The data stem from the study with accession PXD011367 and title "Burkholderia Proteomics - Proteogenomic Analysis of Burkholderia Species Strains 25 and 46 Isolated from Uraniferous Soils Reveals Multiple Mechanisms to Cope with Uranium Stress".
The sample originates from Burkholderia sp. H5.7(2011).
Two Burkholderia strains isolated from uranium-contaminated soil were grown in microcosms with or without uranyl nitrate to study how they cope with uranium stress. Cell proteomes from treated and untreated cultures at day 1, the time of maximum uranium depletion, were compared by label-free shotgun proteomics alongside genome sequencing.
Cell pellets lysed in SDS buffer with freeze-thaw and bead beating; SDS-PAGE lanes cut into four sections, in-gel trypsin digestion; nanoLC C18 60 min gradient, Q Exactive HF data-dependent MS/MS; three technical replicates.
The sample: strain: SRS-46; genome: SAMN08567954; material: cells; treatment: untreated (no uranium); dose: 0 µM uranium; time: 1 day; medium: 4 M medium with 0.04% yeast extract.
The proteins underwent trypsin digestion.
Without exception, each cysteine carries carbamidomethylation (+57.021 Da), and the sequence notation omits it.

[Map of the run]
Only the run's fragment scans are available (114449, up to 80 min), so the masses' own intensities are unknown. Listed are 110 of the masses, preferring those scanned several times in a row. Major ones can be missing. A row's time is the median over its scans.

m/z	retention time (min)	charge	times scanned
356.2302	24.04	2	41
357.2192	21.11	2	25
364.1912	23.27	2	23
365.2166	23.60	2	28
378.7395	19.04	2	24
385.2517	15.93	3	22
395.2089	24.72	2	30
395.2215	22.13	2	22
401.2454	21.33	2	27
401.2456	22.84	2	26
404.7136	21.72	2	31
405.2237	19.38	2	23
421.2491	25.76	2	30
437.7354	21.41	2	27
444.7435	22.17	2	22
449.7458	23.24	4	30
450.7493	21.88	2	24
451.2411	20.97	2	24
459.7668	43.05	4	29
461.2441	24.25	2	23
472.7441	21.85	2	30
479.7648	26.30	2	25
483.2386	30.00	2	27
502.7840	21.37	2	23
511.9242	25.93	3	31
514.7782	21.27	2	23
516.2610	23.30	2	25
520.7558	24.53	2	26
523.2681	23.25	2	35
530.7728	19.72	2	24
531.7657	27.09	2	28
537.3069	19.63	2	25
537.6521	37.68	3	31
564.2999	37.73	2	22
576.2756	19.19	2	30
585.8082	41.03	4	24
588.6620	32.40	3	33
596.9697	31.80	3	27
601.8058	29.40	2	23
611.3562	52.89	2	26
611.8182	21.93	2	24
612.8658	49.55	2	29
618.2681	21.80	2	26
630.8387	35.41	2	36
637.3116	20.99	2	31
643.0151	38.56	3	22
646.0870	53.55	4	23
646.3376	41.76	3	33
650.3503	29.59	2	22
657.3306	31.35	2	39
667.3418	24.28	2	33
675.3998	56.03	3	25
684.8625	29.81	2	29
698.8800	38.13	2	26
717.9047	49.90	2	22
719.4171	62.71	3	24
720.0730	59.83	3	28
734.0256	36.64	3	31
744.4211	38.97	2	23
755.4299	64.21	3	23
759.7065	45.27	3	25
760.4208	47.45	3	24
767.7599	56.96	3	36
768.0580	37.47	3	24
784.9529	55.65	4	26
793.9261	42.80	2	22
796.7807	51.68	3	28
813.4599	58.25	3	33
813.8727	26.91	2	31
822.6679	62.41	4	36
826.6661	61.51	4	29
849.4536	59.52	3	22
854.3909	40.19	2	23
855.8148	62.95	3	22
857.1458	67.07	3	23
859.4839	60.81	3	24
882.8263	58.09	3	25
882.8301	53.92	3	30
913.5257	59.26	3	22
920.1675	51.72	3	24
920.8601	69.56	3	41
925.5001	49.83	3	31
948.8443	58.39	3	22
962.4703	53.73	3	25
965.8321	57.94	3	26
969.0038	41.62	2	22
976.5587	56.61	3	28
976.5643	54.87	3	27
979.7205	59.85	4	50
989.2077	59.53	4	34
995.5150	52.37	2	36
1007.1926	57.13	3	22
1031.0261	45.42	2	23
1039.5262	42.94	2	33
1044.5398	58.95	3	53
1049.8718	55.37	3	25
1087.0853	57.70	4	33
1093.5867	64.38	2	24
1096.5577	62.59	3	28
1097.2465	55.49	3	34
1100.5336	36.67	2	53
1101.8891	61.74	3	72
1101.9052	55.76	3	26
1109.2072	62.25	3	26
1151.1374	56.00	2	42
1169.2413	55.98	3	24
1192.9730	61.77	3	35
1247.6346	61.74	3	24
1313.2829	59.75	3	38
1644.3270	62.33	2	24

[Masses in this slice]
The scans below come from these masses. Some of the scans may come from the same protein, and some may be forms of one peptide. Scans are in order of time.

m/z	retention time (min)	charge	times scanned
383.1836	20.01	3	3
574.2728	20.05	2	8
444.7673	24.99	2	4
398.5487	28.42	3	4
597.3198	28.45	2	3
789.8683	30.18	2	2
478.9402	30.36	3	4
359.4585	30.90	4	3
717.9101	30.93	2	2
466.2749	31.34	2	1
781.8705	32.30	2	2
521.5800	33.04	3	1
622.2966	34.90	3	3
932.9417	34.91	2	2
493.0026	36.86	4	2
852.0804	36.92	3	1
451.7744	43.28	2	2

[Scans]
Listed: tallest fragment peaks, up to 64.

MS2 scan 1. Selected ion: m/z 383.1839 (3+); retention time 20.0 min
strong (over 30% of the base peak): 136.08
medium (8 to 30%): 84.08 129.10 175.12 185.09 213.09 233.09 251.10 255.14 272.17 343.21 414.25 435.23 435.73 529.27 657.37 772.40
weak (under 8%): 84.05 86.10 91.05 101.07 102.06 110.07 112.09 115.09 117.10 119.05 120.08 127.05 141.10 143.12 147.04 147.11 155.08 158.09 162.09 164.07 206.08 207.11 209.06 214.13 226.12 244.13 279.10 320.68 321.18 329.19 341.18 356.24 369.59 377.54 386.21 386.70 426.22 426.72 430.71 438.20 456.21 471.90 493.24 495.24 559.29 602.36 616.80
Putative IDs:
1) YDPDKDAAPR (very strong)
From: Succinate dehydrogenase iron-sulfur subunit (sdhB, A0A2S8IG54, Burkholderia cepacia)
Labelled peaks:
175.12,y1
272.17,y2
343.21,y3
414.25,y4
529.27,y5
657.37,y6
329.19,y6++
772.40,y7
386.70,y7++
435.23,y8++
279.10,b2
158.09,y1-NH3
255.14,y2-NH3
320.68,y6-NH3++
426.22,y8-H2O++
251.10,a2
185.09,int(DP-CO)
213.09,int(DP)
244.13,int(DK)
341.18,int(PDK)
456.21,int(DPDK)
84.08,imm(K-NH3)
112.09,imm(R-NH3)
136.08,imm(Y)

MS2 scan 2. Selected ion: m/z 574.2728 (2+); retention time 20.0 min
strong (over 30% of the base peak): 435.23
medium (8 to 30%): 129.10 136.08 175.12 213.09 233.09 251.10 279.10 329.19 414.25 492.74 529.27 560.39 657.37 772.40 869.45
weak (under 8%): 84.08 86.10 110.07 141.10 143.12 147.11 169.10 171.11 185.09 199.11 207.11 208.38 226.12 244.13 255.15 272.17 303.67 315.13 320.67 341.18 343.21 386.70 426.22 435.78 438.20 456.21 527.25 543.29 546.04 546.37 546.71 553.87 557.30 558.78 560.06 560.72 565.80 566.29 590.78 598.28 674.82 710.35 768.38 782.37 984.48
The same neutral mass as scan 1, at another charge and at about the same time. Shared peaks include scan 1's y3, y4, y5, y6, y6++, y7, y7++ and y8++.
Putative IDs:
1) YDPDKDAAPR (very strong)
From: Succinate dehydrogenase iron-sulfur subunit (sdhB, A0A2S8IG54, Burkholderia cepacia)
Labelled peaks:
175.12,y1
272.17,y2
343.21,y3
414.25,y4
529.27,y5
657.37,y6
329.19,y6++
772.40,y7
386.70,y7++
869.45,y8
435.23,y8++
984.48,y9
492.74,y9++
279.10,b2
255.15,y2-NH3
320.67,y6-NH3++
426.22,y8-H2O++
251.10,a2
141.10,int(AP-CO)
169.10,int(AP)
185.09,int(DP-CO)
213.09,int(DP)
244.13,int(DK)
341.18,int(PDK)
456.21,int(DPDK)
527.25,int(PDKDA)
598.28,int(PDKDAA)
84.08,imm(K-NH3)
136.08,imm(Y)

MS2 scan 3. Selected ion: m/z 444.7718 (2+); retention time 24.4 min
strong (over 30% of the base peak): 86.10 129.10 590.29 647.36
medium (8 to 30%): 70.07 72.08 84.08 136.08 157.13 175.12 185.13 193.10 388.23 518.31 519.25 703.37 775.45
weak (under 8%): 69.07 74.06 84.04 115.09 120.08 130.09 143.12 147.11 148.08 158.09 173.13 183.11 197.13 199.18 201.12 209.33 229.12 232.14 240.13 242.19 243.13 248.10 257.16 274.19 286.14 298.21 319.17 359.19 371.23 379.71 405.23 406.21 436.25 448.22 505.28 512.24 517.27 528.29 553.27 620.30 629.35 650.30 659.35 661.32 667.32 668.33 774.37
Putative IDs:
1) IKELMVR (very strong)
From: Succinate dehydrogenase iron-sulfur subunit (sdhB, A0A2S8IG54, Burkholderia cepacia)
Labelled peaks:
175.12,y1
274.19,y2
405.23,y3
518.31,y4
647.36,y5
775.45,y6
388.23,y6++
242.19,b2
371.23,b3
158.09,y1-NH3
257.16,y2-NH3
629.35,y5-H2O
379.71,y6-NH3++
243.13,int(EL)
72.08,imm(V)
84.04,imm(E-H2O)
84.08,imm(K-NH3)
86.10,imm(L/I)

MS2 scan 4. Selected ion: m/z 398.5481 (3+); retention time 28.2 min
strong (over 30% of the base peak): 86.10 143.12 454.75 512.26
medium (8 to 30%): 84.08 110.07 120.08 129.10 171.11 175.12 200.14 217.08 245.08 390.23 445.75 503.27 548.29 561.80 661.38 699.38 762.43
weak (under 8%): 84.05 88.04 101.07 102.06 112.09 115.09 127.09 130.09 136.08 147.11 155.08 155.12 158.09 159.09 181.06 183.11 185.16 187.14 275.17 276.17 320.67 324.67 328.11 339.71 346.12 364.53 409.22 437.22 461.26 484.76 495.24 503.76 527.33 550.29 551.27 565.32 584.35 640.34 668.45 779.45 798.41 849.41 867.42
Putative IDs:
1) AVDETLSFRR (very strong)
From: Succinate dehydrogenase iron-sulfur subunit (sdhB, A0A2S8IG54, Burkholderia cepacia)
Labelled peaks:
175.12,y1
565.32,y4
339.71,y5++
779.45,y6
390.23,y6++
454.75,y7++
512.26,y8++
561.80,y9++
171.11,b2
158.09,y1-NH3
461.26,y3-NH3
548.29,y4-NH3
661.38,y5-NH3
762.43,y6-NH3
445.75,y7-H2O++
503.27,y8-H2O++
503.76,y8-NH3++
143.12,a2
217.08,int(DE-CO)
245.08,int(DE)
328.11,int(DET-H2O)
346.12,int(DET)
84.05,imm(E-H2O)
86.10,imm(L/I)
88.04,imm(D)
102.06,imm(E)
112.09,imm(R-NH3)
120.08,imm(F)

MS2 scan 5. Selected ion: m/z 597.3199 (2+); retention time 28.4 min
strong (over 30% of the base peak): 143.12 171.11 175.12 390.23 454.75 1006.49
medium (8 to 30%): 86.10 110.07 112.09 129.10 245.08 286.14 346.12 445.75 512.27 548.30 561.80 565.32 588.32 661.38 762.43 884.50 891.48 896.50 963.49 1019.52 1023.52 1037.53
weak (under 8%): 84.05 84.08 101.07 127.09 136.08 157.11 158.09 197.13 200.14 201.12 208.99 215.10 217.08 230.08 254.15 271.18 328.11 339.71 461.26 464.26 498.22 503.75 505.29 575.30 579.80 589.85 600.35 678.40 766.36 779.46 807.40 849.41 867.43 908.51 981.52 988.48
Same neutral mass as scan 4, in a different charge state and at about the same time. The peaks in common include that scan's y1, y4, y5++, y6, y6++, y7++, y8++ and y9++.
Putative IDs:
1) AVDETLSFRR (very strong)
From: Succinate dehydrogenase iron-sulfur subunit (sdhB, A0A2S8IG54, Burkholderia cepacia)
Labelled peaks:
175.12,y1
565.32,y4
339.71,y5++
779.46,y6
390.23,y6++
908.51,y7
454.75,y7++
1023.52,y8
512.27,y8++
561.80,y9++
171.11,b2
286.14,b3
1019.52,b9
157.11,y1-H2O
158.09,y1-NH3
461.26,y3-NH3
548.30,y4-NH3
661.38,y5-NH3
762.43,y6-NH3
891.48,y7-NH3
445.75,y7-H2O++
1006.49,y8-NH3
503.75,y8-NH3++
498.22,b5-H2O
143.12,a2
588.32,precursor-H2O++
201.12,int(LS)
215.10,int(VD)
217.08,int(DE-CO)
245.08,int(DE)
328.11,int(DET-H2O)
346.12,int(DET)
84.05,imm(E-H2O)
86.10,imm(L/I)
112.09,imm(R-NH3)

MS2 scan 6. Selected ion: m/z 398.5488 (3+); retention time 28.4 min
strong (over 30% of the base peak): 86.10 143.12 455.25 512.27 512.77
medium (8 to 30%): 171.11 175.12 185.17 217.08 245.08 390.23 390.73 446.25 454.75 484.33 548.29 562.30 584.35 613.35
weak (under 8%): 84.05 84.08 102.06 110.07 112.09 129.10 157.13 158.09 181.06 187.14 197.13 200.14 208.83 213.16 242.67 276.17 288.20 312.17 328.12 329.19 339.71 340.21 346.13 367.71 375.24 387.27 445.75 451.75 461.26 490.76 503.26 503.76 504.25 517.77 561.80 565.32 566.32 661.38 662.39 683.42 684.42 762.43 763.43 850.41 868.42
The same neutral mass as scan 5, in a different charge state and at about the same time. Shared peaks include that scan's b2, y1, y4, y5++, y6++, y7++, y8++ and y9++.
Putative IDs:
1) AVDETLSFRR (very strong)
From: Succinate dehydrogenase iron-sulfur subunit (sdhB, A0A2S8IG54, Burkholderia cepacia)
Labelled peaks:
175.12,y1
565.32,y4
339.71,y5++
390.23,y6++
454.75,y7++
512.27,y8++
561.80,y9++
171.11,b2
158.09,y1-NH3
461.26,y3-NH3
548.29,y4-NH3
661.38,y5-NH3
762.43,y6-NH3
445.75,y7-H2O++
503.26,y8-H2O++
143.12,a2
328.12,int(DET-H2O)
346.13,int(DET)
84.05,imm(E-H2O)
86.10,imm(L/I)
102.06,imm(E)
112.09,imm(R-NH3)

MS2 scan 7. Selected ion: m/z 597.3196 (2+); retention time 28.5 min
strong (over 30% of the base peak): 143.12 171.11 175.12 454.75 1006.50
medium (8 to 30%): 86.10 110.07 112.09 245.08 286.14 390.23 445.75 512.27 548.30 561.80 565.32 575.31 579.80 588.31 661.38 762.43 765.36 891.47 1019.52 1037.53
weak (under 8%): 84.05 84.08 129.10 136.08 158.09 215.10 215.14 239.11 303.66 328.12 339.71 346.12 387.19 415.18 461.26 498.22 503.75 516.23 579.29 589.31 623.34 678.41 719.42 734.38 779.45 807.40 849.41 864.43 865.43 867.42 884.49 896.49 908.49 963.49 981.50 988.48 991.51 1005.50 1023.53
Same neutral mass as scan 6, in a different charge state and at about the same time. The peaks in common include that scan's b2, y1, y4, y5++, y6++, y7++, y8++ and y9++.
Putative IDs:
1) AVDETLSFRR (very strong)
From: Succinate dehydrogenase iron-sulfur subunit (sdhB, A0A2S8IG54, Burkholderia cepacia)
Labelled peaks:
175.12,y1
565.32,y4
678.41,y5
339.71,y5++
779.45,y6
390.23,y6++
908.49,y7
454.75,y7++
1023.53,y8
512.27,y8++
561.80,y9++
171.11,b2
286.14,b3
415.18,b4
516.23,b5
1019.52,b9
158.09,y1-NH3
461.26,y3-NH3
548.30,y4-NH3
661.38,y5-NH3
762.43,y6-NH3
891.47,y7-NH3
445.75,y7-H2O++
1006.50,y8-NH3
503.75,y8-NH3++
498.22,b5-H2O
143.12,a2
387.19,a4
588.31,precursor-H2O++
215.10,int(VD)
215.14,int(TL)
245.08,int(DE)
328.12,int(DET-H2O)
346.12,int(DET)
84.05,imm(E-H2O)
86.10,imm(L/I)
112.09,imm(R-NH3)

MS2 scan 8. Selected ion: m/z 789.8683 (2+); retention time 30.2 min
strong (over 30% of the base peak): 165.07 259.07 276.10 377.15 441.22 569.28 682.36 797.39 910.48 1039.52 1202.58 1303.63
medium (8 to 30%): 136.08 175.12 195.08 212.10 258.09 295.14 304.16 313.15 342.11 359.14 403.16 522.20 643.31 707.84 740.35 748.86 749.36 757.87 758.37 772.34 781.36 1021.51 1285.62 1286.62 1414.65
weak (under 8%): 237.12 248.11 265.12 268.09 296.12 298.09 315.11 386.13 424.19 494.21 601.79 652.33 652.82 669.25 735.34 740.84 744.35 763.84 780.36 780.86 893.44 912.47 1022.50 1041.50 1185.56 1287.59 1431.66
Putative IDs:
1) M[Oxidation]QTYELDLQHER (very strong)
From: a variant or close relative of Succinate dehydrogenase iron-sulfur subunit (sdhB, A0A2S8IG54, Burkholderia cepacia)
Labelled peaks:
175.12,y1
304.16,y2
441.22,y3
569.28,y4
682.36,y5
797.39,y6
910.48,y7
1039.52,y8
1202.58,y9
601.79,y9++
1303.63,y10
276.10,b2
377.15,b3
669.25,b5
424.19,y3-NH3
780.36,y6-NH3
1021.51,y8-H2O
1022.50,y8-NH3
1185.56,y9-NH3
1285.62,y10-H2O
643.31,y10-H2O++
1414.65,y11-NH3
707.84,y11-NH3++
212.10,b2-CH4SO
258.09,b2-H2O
259.07,b2-NH3
313.15,b3-CH4SO
359.14,b3-H2O
522.20,b4-H2O
248.11,a2
757.87,precursor-CH4SO++
780.86,precursor-H2O++
781.36,precursor-NH3++
237.12,int(TY-CO)
265.12,int(TY)
136.08,imm(Y)
758.37,precursor-CH4SO++ M+1
1286.62,y10-H2O M+1

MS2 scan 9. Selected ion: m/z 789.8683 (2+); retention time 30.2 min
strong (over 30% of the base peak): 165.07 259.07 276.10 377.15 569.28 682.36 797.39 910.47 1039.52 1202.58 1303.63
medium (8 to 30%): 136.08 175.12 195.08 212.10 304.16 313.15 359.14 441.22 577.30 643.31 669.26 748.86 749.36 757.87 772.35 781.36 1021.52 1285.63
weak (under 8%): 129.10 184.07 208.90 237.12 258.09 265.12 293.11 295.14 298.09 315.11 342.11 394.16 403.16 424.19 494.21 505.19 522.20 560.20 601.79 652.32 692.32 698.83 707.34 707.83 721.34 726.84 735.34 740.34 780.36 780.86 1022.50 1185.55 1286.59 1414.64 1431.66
Same precursor as scan 8 and at about the same time. Recurring here: scan 8's y4, y5, y6, y7, y8, y9, y9++ and y10.
Putative IDs:
1) M[Oxidation]QTYELDLQHER (very strong)
From: a variant or close relative of Succinate dehydrogenase iron-sulfur subunit (sdhB, A0A2S8IG54, Burkholderia cepacia)
Labelled peaks:
175.12,y1
304.16,y2
441.22,y3
569.28,y4
682.36,y5
797.39,y6
910.47,y7
1039.52,y8
1202.58,y9
601.79,y9++
1303.63,y10
652.32,y10++
276.10,b2
377.15,b3
669.26,b5
424.19,y3-NH3
780.36,y6-NH3
1021.52,y8-H2O
1022.50,y8-NH3
1185.55,y9-NH3
1285.63,y10-H2O
643.31,y10-H2O++
707.34,y11-H2O++
707.83,y11-NH3++
212.10,b2-CH4SO
258.09,b2-H2O
259.07,b2-NH3
313.15,b3-CH4SO
359.14,b3-H2O
522.20,b4-H2O
757.87,precursor-CH4SO++
780.86,precursor-H2O++
781.36,precursor-NH3++
237.12,int(TY-CO)
265.12,int(TY)
293.11,int(YE)
394.16,int(TYE)
136.08,imm(Y)

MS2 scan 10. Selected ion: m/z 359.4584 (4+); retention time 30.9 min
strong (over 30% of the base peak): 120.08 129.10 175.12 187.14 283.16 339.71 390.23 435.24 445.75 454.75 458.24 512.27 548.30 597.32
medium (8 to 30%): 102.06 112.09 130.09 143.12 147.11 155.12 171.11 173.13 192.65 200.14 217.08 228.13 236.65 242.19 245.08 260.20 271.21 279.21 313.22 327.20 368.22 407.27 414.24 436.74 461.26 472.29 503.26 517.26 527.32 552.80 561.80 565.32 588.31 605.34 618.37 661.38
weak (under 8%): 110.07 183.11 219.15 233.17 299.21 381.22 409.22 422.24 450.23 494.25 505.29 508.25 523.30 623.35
Relative to scan 5, this peptide measures about 241.18 Da heavier. The peaks in common include that scan's y1, y4, y5++, y6++, y7++, y8++ and y9++. Moved by the same mass: that scan's b3 to 527.32 (b5 here).
Putative IDs:
1) LKAVDETLSFRR (very strong)
From: Succinate dehydrogenase iron-sulfur subunit (sdhB, A0A2S8IG54, Burkholderia cepacia)
Labelled peaks:
175.12,y1
565.32,y4
283.16,y4++
339.71,y5++
390.23,y6++
454.75,y7++
512.27,y8++
561.80,y9++
597.32,y10++
242.19,b2
313.22,b3
527.32,b5
461.26,y3-NH3
548.30,y4-NH3
661.38,y5-NH3
381.22,y6-H2O++
445.75,y7-H2O++
503.26,y8-H2O++
588.31,y10-H2O++
143.12,int(AV-CO)
171.11,int(AV)
200.14,int(KA)
217.08,int(DE-CO)
245.08,int(DE)
299.21,int(KAV)
414.24,int(KAVD)
102.06,imm(E)
112.09,imm(R-NH3)
120.08,imm(F)

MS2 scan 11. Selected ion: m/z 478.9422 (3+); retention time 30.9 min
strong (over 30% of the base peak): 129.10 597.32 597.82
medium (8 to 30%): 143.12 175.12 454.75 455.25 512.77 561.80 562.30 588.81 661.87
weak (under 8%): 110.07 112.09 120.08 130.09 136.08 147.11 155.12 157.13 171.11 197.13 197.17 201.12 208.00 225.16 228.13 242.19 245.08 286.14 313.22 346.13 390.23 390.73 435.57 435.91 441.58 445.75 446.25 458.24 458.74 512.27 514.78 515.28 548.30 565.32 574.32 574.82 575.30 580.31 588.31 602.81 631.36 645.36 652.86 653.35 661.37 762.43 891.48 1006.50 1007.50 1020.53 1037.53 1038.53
The same neutral mass as scan 10, in a different charge state and at about the same time. Shared peaks include that scan's b3, y1, y4, y6++, y7++, y8++, y9++ and y10++.
Putative IDs:
1) LKAVDETLSFRR (very strong)
From: Succinate dehydrogenase iron-sulfur subunit (sdhB, A0A2S8IG54, Burkholderia cepacia)
Labelled peaks:
175.12,y1
565.32,y4
390.23,y6++
454.75,y7++
512.27,y8++
561.80,y9++
597.32,y10++
661.37,y11++
242.19,b2
313.22,b3
548.30,y4-NH3
762.43,y6-NH3
891.48,y7-NH3
445.75,y7-H2O++
1006.50,y8-NH3
588.31,y10-H2O++
225.16,b2-NH3
286.14,int(AVD)
346.13,int(DET)
112.09,imm(R-NH3)
120.08,imm(F)
1007.50,y8-NH3 M+1

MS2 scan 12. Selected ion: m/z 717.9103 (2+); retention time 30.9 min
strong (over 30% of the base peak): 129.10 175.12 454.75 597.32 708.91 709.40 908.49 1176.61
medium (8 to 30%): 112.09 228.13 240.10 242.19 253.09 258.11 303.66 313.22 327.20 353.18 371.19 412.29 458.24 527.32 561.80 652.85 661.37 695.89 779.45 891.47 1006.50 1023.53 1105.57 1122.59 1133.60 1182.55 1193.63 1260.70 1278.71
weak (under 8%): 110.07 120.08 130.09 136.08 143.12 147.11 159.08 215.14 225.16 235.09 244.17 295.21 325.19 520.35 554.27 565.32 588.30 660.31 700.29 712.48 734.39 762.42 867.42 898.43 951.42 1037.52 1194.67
Same neutral mass as scan 11, in a different charge state and at about the same time. Shared peaks include scan 11's b2, b3, y1, y4, y7++, y9++, y10++ and y11++.
Putative IDs:
1) LKAVDETLSFRR (very strong)
From: Succinate dehydrogenase iron-sulfur subunit (sdhB, A0A2S8IG54, Burkholderia cepacia)
Labelled peaks:
175.12,y1
565.32,y4
779.45,y6
908.49,y7
454.75,y7++
1023.53,y8
1122.59,y9
561.80,y9++
1193.63,y10
597.32,y10++
661.37,y11++
242.19,b2
313.22,b3
412.29,b4
527.32,b5
1260.70,b11
762.42,y6-NH3
891.47,y7-NH3
1006.50,y8-NH3
1105.57,y9-NH3
1176.61,y10-NH3
652.85,y11-NH3++
225.16,b2-NH3
295.21,b3-H2O
708.91,precursor-H2O++
215.14,int(TL)
112.09,imm(R-NH3)
120.08,imm(F)

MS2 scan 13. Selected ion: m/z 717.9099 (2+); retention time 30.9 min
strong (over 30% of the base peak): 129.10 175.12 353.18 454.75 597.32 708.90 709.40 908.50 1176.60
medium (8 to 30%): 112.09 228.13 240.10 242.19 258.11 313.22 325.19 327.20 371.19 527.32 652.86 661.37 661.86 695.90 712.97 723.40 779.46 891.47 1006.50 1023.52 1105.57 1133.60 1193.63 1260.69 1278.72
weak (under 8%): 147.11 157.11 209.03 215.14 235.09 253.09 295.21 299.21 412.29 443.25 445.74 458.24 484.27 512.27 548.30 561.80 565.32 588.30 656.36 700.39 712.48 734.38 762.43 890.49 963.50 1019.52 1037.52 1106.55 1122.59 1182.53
The same neutral mass as scan 11, at another charge and at about the same time. Shared peaks include scan 11's b3, y1, y4, y7++, y8++, y9++, y10++ and y11++.
Putative IDs:
1) LKAVDETLSFRR (very strong)
From: Succinate dehydrogenase iron-sulfur subunit (sdhB, A0A2S8IG54, Burkholderia cepacia)
Labelled peaks:
175.12,y1
565.32,y4
779.46,y6
908.50,y7
454.75,y7++
1023.52,y8
512.27,y8++
1122.59,y9
561.80,y9++
1193.63,y10
597.32,y10++
661.37,y11++
242.19,b2
313.22,b3
412.29,b4
527.32,b5
656.36,b6
1260.69,b11
157.11,y1-H2O
548.30,y4-NH3
762.43,y6-NH3
890.49,y7-H2O
891.47,y7-NH3
445.74,y7-H2O++
1006.50,y8-NH3
1105.57,y9-NH3
1176.60,y10-NH3
652.86,y11-NH3++
295.21,b3-H2O
708.90,precursor-H2O++
709.40,precursor-NH3++
215.14,int(TL)
299.21,int(KAV)
112.09,imm(R-NH3)

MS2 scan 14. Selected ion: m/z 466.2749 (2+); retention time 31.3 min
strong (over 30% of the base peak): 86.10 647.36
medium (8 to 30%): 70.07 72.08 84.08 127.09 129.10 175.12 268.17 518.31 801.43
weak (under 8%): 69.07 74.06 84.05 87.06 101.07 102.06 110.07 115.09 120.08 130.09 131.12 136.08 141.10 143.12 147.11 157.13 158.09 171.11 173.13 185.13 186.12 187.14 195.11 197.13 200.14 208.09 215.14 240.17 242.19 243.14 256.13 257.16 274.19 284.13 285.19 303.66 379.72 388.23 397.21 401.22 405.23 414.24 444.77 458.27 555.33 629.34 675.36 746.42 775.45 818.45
Putative IDs:
1) IK[Carbamyl]ELMVR (weak)
2) [Carbamyl]-IKELMVR (weak)
From: Succinate dehydrogenase iron-sulfur subunit (sdhB, A0A2S8IG54, Burkholderia cepacia)
Labelled peaks (best match):
175.12,y1
274.19,y2
405.23,y3
518.31,y4
647.36,y5
818.45,y6
285.19,b2
414.24,b3
158.09,y1-NH3
257.16,y2-NH3
629.34,y5-H2O
801.43,y6-NH3
401.22,y6-NH3++
268.17,b2-NH3
397.21,b3-NH3
215.14,int(EL-CO)
243.14,int(EL)
72.08,imm(V)
84.05,imm(E-H2O)
86.10,imm(L/I)
102.06,imm(E)

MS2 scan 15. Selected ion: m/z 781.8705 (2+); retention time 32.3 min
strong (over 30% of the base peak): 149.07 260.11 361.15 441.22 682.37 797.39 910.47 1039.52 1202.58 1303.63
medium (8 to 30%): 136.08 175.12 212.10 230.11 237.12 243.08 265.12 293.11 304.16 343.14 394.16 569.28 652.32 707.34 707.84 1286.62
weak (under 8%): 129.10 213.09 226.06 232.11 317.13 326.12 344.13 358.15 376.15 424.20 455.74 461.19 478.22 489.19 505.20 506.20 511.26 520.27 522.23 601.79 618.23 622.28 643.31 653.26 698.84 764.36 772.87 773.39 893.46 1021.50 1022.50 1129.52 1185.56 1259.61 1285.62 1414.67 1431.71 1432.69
Compared with scan 8, the neutral mass is about 16.00 Da lighter. The peaks in common include scan 8's y4, y5, y6, y7, y8, y9, y9++ and y10. Shifted by that mass: that scan's b2 to 260.11, b3 to 361.15, b5 to 653.26.
Putative IDs:
1) MQTYELDLQHER (very strong)
From: a variant or close relative of Succinate dehydrogenase iron-sulfur subunit (sdhB, A0A2S8IG54, Burkholderia cepacia)
Labelled peaks:
175.12,y1
304.16,y2
441.22,y3
569.28,y4
682.37,y5
797.39,y6
910.47,y7
455.74,y7++
1039.52,y8
520.27,y8++
1202.58,y9
601.79,y9++
1303.63,y10
652.32,y10++
260.11,b2
361.15,b3
653.26,b5
424.20,y3-NH3
1021.50,y8-H2O
511.26,y8-H2O++
1185.56,y9-NH3
1285.62,y10-H2O
643.31,y10-H2O++
1414.67,y11-NH3
707.34,y11-H2O++
707.84,y11-NH3++
243.08,b2-NH3
343.14,b3-H2O
344.13,b3-NH3
506.20,b4-H2O
232.11,a2
212.10,int(QT-H2O)
230.11,int(QT)
237.12,int(TY-CO)
265.12,int(TY)
293.11,int(YE)
376.15,int(TYE-H2O)
394.16,int(TYE)
136.08,imm(Y)
1022.50,y8-H2O M+1
1286.62,y10-H2O M+1

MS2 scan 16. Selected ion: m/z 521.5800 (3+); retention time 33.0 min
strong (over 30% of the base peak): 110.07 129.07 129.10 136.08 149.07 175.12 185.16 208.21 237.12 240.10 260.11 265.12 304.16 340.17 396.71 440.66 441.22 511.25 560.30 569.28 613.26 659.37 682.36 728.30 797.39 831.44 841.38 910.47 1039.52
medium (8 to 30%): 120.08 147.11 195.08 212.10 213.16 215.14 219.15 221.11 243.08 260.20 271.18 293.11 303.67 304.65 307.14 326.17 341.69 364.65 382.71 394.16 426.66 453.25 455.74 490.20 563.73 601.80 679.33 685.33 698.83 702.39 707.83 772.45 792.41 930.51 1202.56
Same neutral mass as scan 15, in a different charge state. Shared peaks include scan 15's y4, y5, y6, y7, y7++, y8, y9 and y9++.
Putative IDs:
1) MQTYELDLQHER (very strong)
From: a variant or close relative of Succinate dehydrogenase iron-sulfur subunit (sdhB, A0A2S8IG54, Burkholderia cepacia)
Labelled peaks:
175.12,y1
304.16,y2
441.22,y3
221.11,y3++
569.28,y4
682.36,y5
341.69,y5++
797.39,y6
910.47,y7
455.74,y7++
1039.52,y8
1202.56,y9
601.80,y9++
260.11,b2
511.25,y8-H2O++
707.83,y11-NH3++
243.08,b2-NH3
394.16,int(TYE)
110.07,imm(H)
136.08,imm(Y)

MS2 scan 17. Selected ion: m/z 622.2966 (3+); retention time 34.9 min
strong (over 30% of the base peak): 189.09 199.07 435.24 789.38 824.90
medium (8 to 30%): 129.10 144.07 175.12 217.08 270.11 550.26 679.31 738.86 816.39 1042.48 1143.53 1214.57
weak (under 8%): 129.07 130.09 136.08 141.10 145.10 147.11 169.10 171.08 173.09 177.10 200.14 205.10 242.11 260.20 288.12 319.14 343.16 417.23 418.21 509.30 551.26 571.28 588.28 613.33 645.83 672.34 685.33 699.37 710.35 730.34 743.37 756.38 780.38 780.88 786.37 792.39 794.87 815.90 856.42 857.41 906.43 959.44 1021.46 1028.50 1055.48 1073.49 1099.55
Putative IDs:
1) DTATGERLDNLEDPYR (very strong)
From: Succinate dehydrogenase iron-sulfur subunit (sdhB, A0A2S8IG54, Burkholderia cepacia)
Labelled peaks:
175.12,y1
435.24,y3
550.26,y4
679.31,y5
792.39,y6
906.43,y7
1021.46,y8
645.83,y10++
710.35,y11++
738.86,y12++
789.38,y13++
824.90,y14++
217.08,b2
288.12,b3
959.44,b9
1073.49,b10
417.23,y3-H2O
418.21,y3-NH3
730.34,y12-NH3++
780.38,y13-H2O++
780.88,y13-NH3++
815.90,y14-H2O++
816.39,y14-NH3++
199.07,b2-H2O
270.11,b3-H2O
1055.48,b10-H2O
189.09,a2
145.10,int(TA-CO)
173.09,int(TA)
136.08,imm(Y)

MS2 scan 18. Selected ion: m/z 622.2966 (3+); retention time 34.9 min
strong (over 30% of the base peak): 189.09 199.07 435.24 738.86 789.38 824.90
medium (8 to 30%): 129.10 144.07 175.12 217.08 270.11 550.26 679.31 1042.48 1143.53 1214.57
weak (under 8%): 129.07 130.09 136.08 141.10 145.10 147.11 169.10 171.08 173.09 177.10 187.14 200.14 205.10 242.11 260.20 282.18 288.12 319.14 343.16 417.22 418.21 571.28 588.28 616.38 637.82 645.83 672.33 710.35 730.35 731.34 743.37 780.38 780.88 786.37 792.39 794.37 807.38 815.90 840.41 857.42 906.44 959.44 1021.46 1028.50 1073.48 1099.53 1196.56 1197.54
Same precursor as scan 17 and at about the same time. Recurring here: scan 17's y6, y7, y8, y10++, y11++, y12++, y13++ and y14++.
Putative IDs:
1) DTATGERLDNLEDPYR (very strong)
From: Succinate dehydrogenase iron-sulfur subunit (sdhB, A0A2S8IG54, Burkholderia cepacia)
Labelled peaks:
175.12,y1
435.24,y3
550.26,y4
679.31,y5
792.39,y6
906.44,y7
1021.46,y8
645.83,y10++
710.35,y11++
738.86,y12++
789.38,y13++
824.90,y14++
217.08,b2
288.12,b3
959.44,b9
1073.48,b10
417.22,y3-H2O
418.21,y3-NH3
730.35,y12-NH3++
780.38,y13-H2O++
815.90,y14-H2O++
199.07,b2-H2O
270.11,b3-H2O
189.09,a2
145.10,int(TA-CO)
173.09,int(TA)
343.16,int(LDN)
136.08,imm(Y)

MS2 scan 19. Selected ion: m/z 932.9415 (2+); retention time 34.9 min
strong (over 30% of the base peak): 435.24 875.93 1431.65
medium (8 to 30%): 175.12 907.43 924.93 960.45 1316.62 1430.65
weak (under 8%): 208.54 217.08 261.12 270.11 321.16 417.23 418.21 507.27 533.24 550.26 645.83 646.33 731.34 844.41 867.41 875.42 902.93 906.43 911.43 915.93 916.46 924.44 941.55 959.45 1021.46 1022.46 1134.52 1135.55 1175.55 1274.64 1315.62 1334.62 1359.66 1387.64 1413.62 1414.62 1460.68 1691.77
Same neutral mass as scan 17, at another charge and at about the same time. Shared peaks include scan 17's b2, b9, y1, y3, y4, y7, y8 and y10++.
Putative IDs:
1) DTATGERLDNLEDPYR (very strong)
From: Succinate dehydrogenase iron-sulfur subunit (sdhB, A0A2S8IG54, Burkholderia cepacia)
Labelled peaks:
175.12,y1
435.24,y3
550.26,y4
906.43,y7
1021.46,y8
645.83,y10++
875.42,y15++
217.08,b2
731.34,b7
844.41,b8
959.45,b9
1315.62,b12
1430.65,b13
321.16,y2-NH3
417.23,y3-H2O
418.21,y3-NH3
533.24,y4-NH3
270.11,b3-H2O
1413.62,b13-NH3
261.12,int(PY)
907.43,y7 M+1
1022.46,y8 M+1
1414.62,b13-NH3 M+1

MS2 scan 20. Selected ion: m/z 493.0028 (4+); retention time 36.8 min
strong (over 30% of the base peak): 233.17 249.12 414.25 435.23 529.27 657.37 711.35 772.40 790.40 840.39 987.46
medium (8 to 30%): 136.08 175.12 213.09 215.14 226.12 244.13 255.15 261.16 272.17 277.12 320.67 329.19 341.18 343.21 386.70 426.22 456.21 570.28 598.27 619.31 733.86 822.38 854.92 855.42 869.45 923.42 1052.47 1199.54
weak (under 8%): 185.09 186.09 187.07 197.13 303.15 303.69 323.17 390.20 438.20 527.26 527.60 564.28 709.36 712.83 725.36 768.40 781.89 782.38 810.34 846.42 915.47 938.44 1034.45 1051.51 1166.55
Compared with scan 2, this peptide measures about 821.45 Da heavier. Recurring here: that scan's y4, y5, y6, y6++, y7, y7++, y8 and y8++.
Putative IDs:
1) IFEVYRYD[Methyl]PDKDAAPR (weak)
2) IFEVYR[Methyl]YDPDKDAAPR (very weak)
From: Succinate dehydrogenase iron-sulfur subunit (sdhB, A0A2S8IG54, Burkholderia cepacia), if the peptide is right
Labelled peaks (best match):
175.12,y1
272.17,y2
343.21,y3
414.25,y4
529.27,y5
657.37,y6
329.19,y6++
772.40,y7
386.70,y7++
869.45,y8
435.23,y8++
790.40,y13++
854.92,y14++
570.28,y14+++
619.31,y15+++
261.16,b2
390.20,b3
255.15,y2-NH3
320.67,y6-NH3++
426.22,y8-H2O++
781.89,y13-NH3++
233.17,a2
185.09,int(PD-CO)
187.07,int(DA)
213.09,int(PD)
244.13,int(DK)
249.12,int(FE-CO)
277.12,int(FE)
341.18,int(PDK)
456.21,int(PDKD)
136.08,imm(Y)
782.38,y13-NH3++ M+1
855.42,y14++ M+1

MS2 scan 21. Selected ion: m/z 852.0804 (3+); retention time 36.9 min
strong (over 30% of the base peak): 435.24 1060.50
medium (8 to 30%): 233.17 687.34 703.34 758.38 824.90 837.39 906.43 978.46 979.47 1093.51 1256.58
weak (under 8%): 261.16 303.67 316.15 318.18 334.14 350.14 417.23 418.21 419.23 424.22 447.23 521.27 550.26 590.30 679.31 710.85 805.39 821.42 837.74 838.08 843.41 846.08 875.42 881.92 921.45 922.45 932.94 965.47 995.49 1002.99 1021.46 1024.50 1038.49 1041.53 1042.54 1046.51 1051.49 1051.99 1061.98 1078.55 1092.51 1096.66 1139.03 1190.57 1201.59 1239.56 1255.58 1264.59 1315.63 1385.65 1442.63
Compared with scan 19, this peptide measures about 689.35 Da heavier. Recurring here: that scan's y3, y4, y8 and y15++. Shifted by that mass: that scan's b2 to 906.43 (b8 here).
Putative IDs:
1) FIADSRDTATGERLDNLEDPYR (very strong)
From: Succinate dehydrogenase iron-sulfur subunit (sdhB, A0A2S8IG54, Burkholderia cepacia)
Labelled peaks:
435.24,y3
550.26,y4
679.31,y5
1021.46,y8
875.42,y15++
932.94,y16++
261.16,b2
447.23,b4
805.39,b7
906.43,b8
1264.59,b12
710.85,b13++
824.90,b15++
881.92,b16++
1002.99,b18++
1060.50,b19++
1190.57,b21++
417.23,y3-H2O
418.21,y3-NH3
1139.03,y20-NH3++
758.38,b14-H2O++
1051.49,b19-H2O++
1051.99,b19-NH3++
233.17,a2
419.23,a4
846.08,precursor-H2O+++

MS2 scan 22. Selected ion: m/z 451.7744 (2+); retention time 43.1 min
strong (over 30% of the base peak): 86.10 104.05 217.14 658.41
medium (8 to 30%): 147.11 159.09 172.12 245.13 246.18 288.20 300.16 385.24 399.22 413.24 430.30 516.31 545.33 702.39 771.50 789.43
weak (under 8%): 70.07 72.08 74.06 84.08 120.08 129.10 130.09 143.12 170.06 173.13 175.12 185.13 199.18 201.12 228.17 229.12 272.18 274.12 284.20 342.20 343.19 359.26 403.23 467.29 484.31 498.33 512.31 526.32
Putative IDs:
1) MLLDALVK (very strong)
From: Succinate dehydrogenase iron-sulfur subunit (sdhB, A0A2S8IG54, Burkholderia cepacia)
Labelled peaks:
147.11,y1
246.18,y2
359.26,y3
430.30,y4
545.33,y5
658.41,y6
771.50,y7
245.13,b2
129.10,y1-H2O
130.09,y1-NH3
228.17,y2-H2O
217.14,a2
185.13,int(AL)
201.12,int(LD-CO)
229.12,int(LD)
284.20,int(ALV)
300.16,int(LDA)
342.20,int(LLD)
399.22,int(DALV)
413.24,int(LLDA)
72.08,imm(V)
84.08,imm(K-NH3)
86.10,imm(L/I)
104.05,imm(M)

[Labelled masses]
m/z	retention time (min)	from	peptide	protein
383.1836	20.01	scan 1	YDPDKDAAPR	sdhB
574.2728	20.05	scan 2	YDPDKDAAPR	sdhB
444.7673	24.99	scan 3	IKELMVR	sdhB
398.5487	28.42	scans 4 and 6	AVDETLSFRR	sdhB
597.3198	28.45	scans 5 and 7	AVDETLSFRR	sdhB
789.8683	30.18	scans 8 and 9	M[Oxidation]QTYELDLQHER	a variant or close relative of sdhB
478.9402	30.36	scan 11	LKAVDETLSFRR	sdhB
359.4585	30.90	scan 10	LKAVDETLSFRR	sdhB
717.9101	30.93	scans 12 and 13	LKAVDETLSFRR	sdhB
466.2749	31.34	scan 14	IK[Carbamyl]ELMVR (site uncertain)	sdhB
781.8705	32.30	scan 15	MQTYELDLQHER	a variant or close relative of sdhB
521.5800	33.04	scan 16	MQTYELDLQHER	a variant or close relative of sdhB
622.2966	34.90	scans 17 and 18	DTATGERLDNLEDPYR	sdhB
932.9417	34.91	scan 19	DTATGERLDNLEDPYR	sdhB
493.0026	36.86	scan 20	IFEVYRYD[Methyl]PDKDAAPR (uncertain)	sdhB, if the peptide is right
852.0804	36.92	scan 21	FIADSRDTATGERLDNLEDPYR	sdhB
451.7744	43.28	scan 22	MLLDALVK	sdhB

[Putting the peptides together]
- Scans 1, 2, 3, 4, 5, 6, 7, 8, 9, 10, 11, 12, 13, 14, 15, 16, 17, 18, 19, 21 and 22: 8 peptides of Succinate dehydrogenase iron-sulfur subunit (sdhB, A0A2S8IG54, Burkholderia cepacia) or of its close relatives. Scan 20 may belong here too.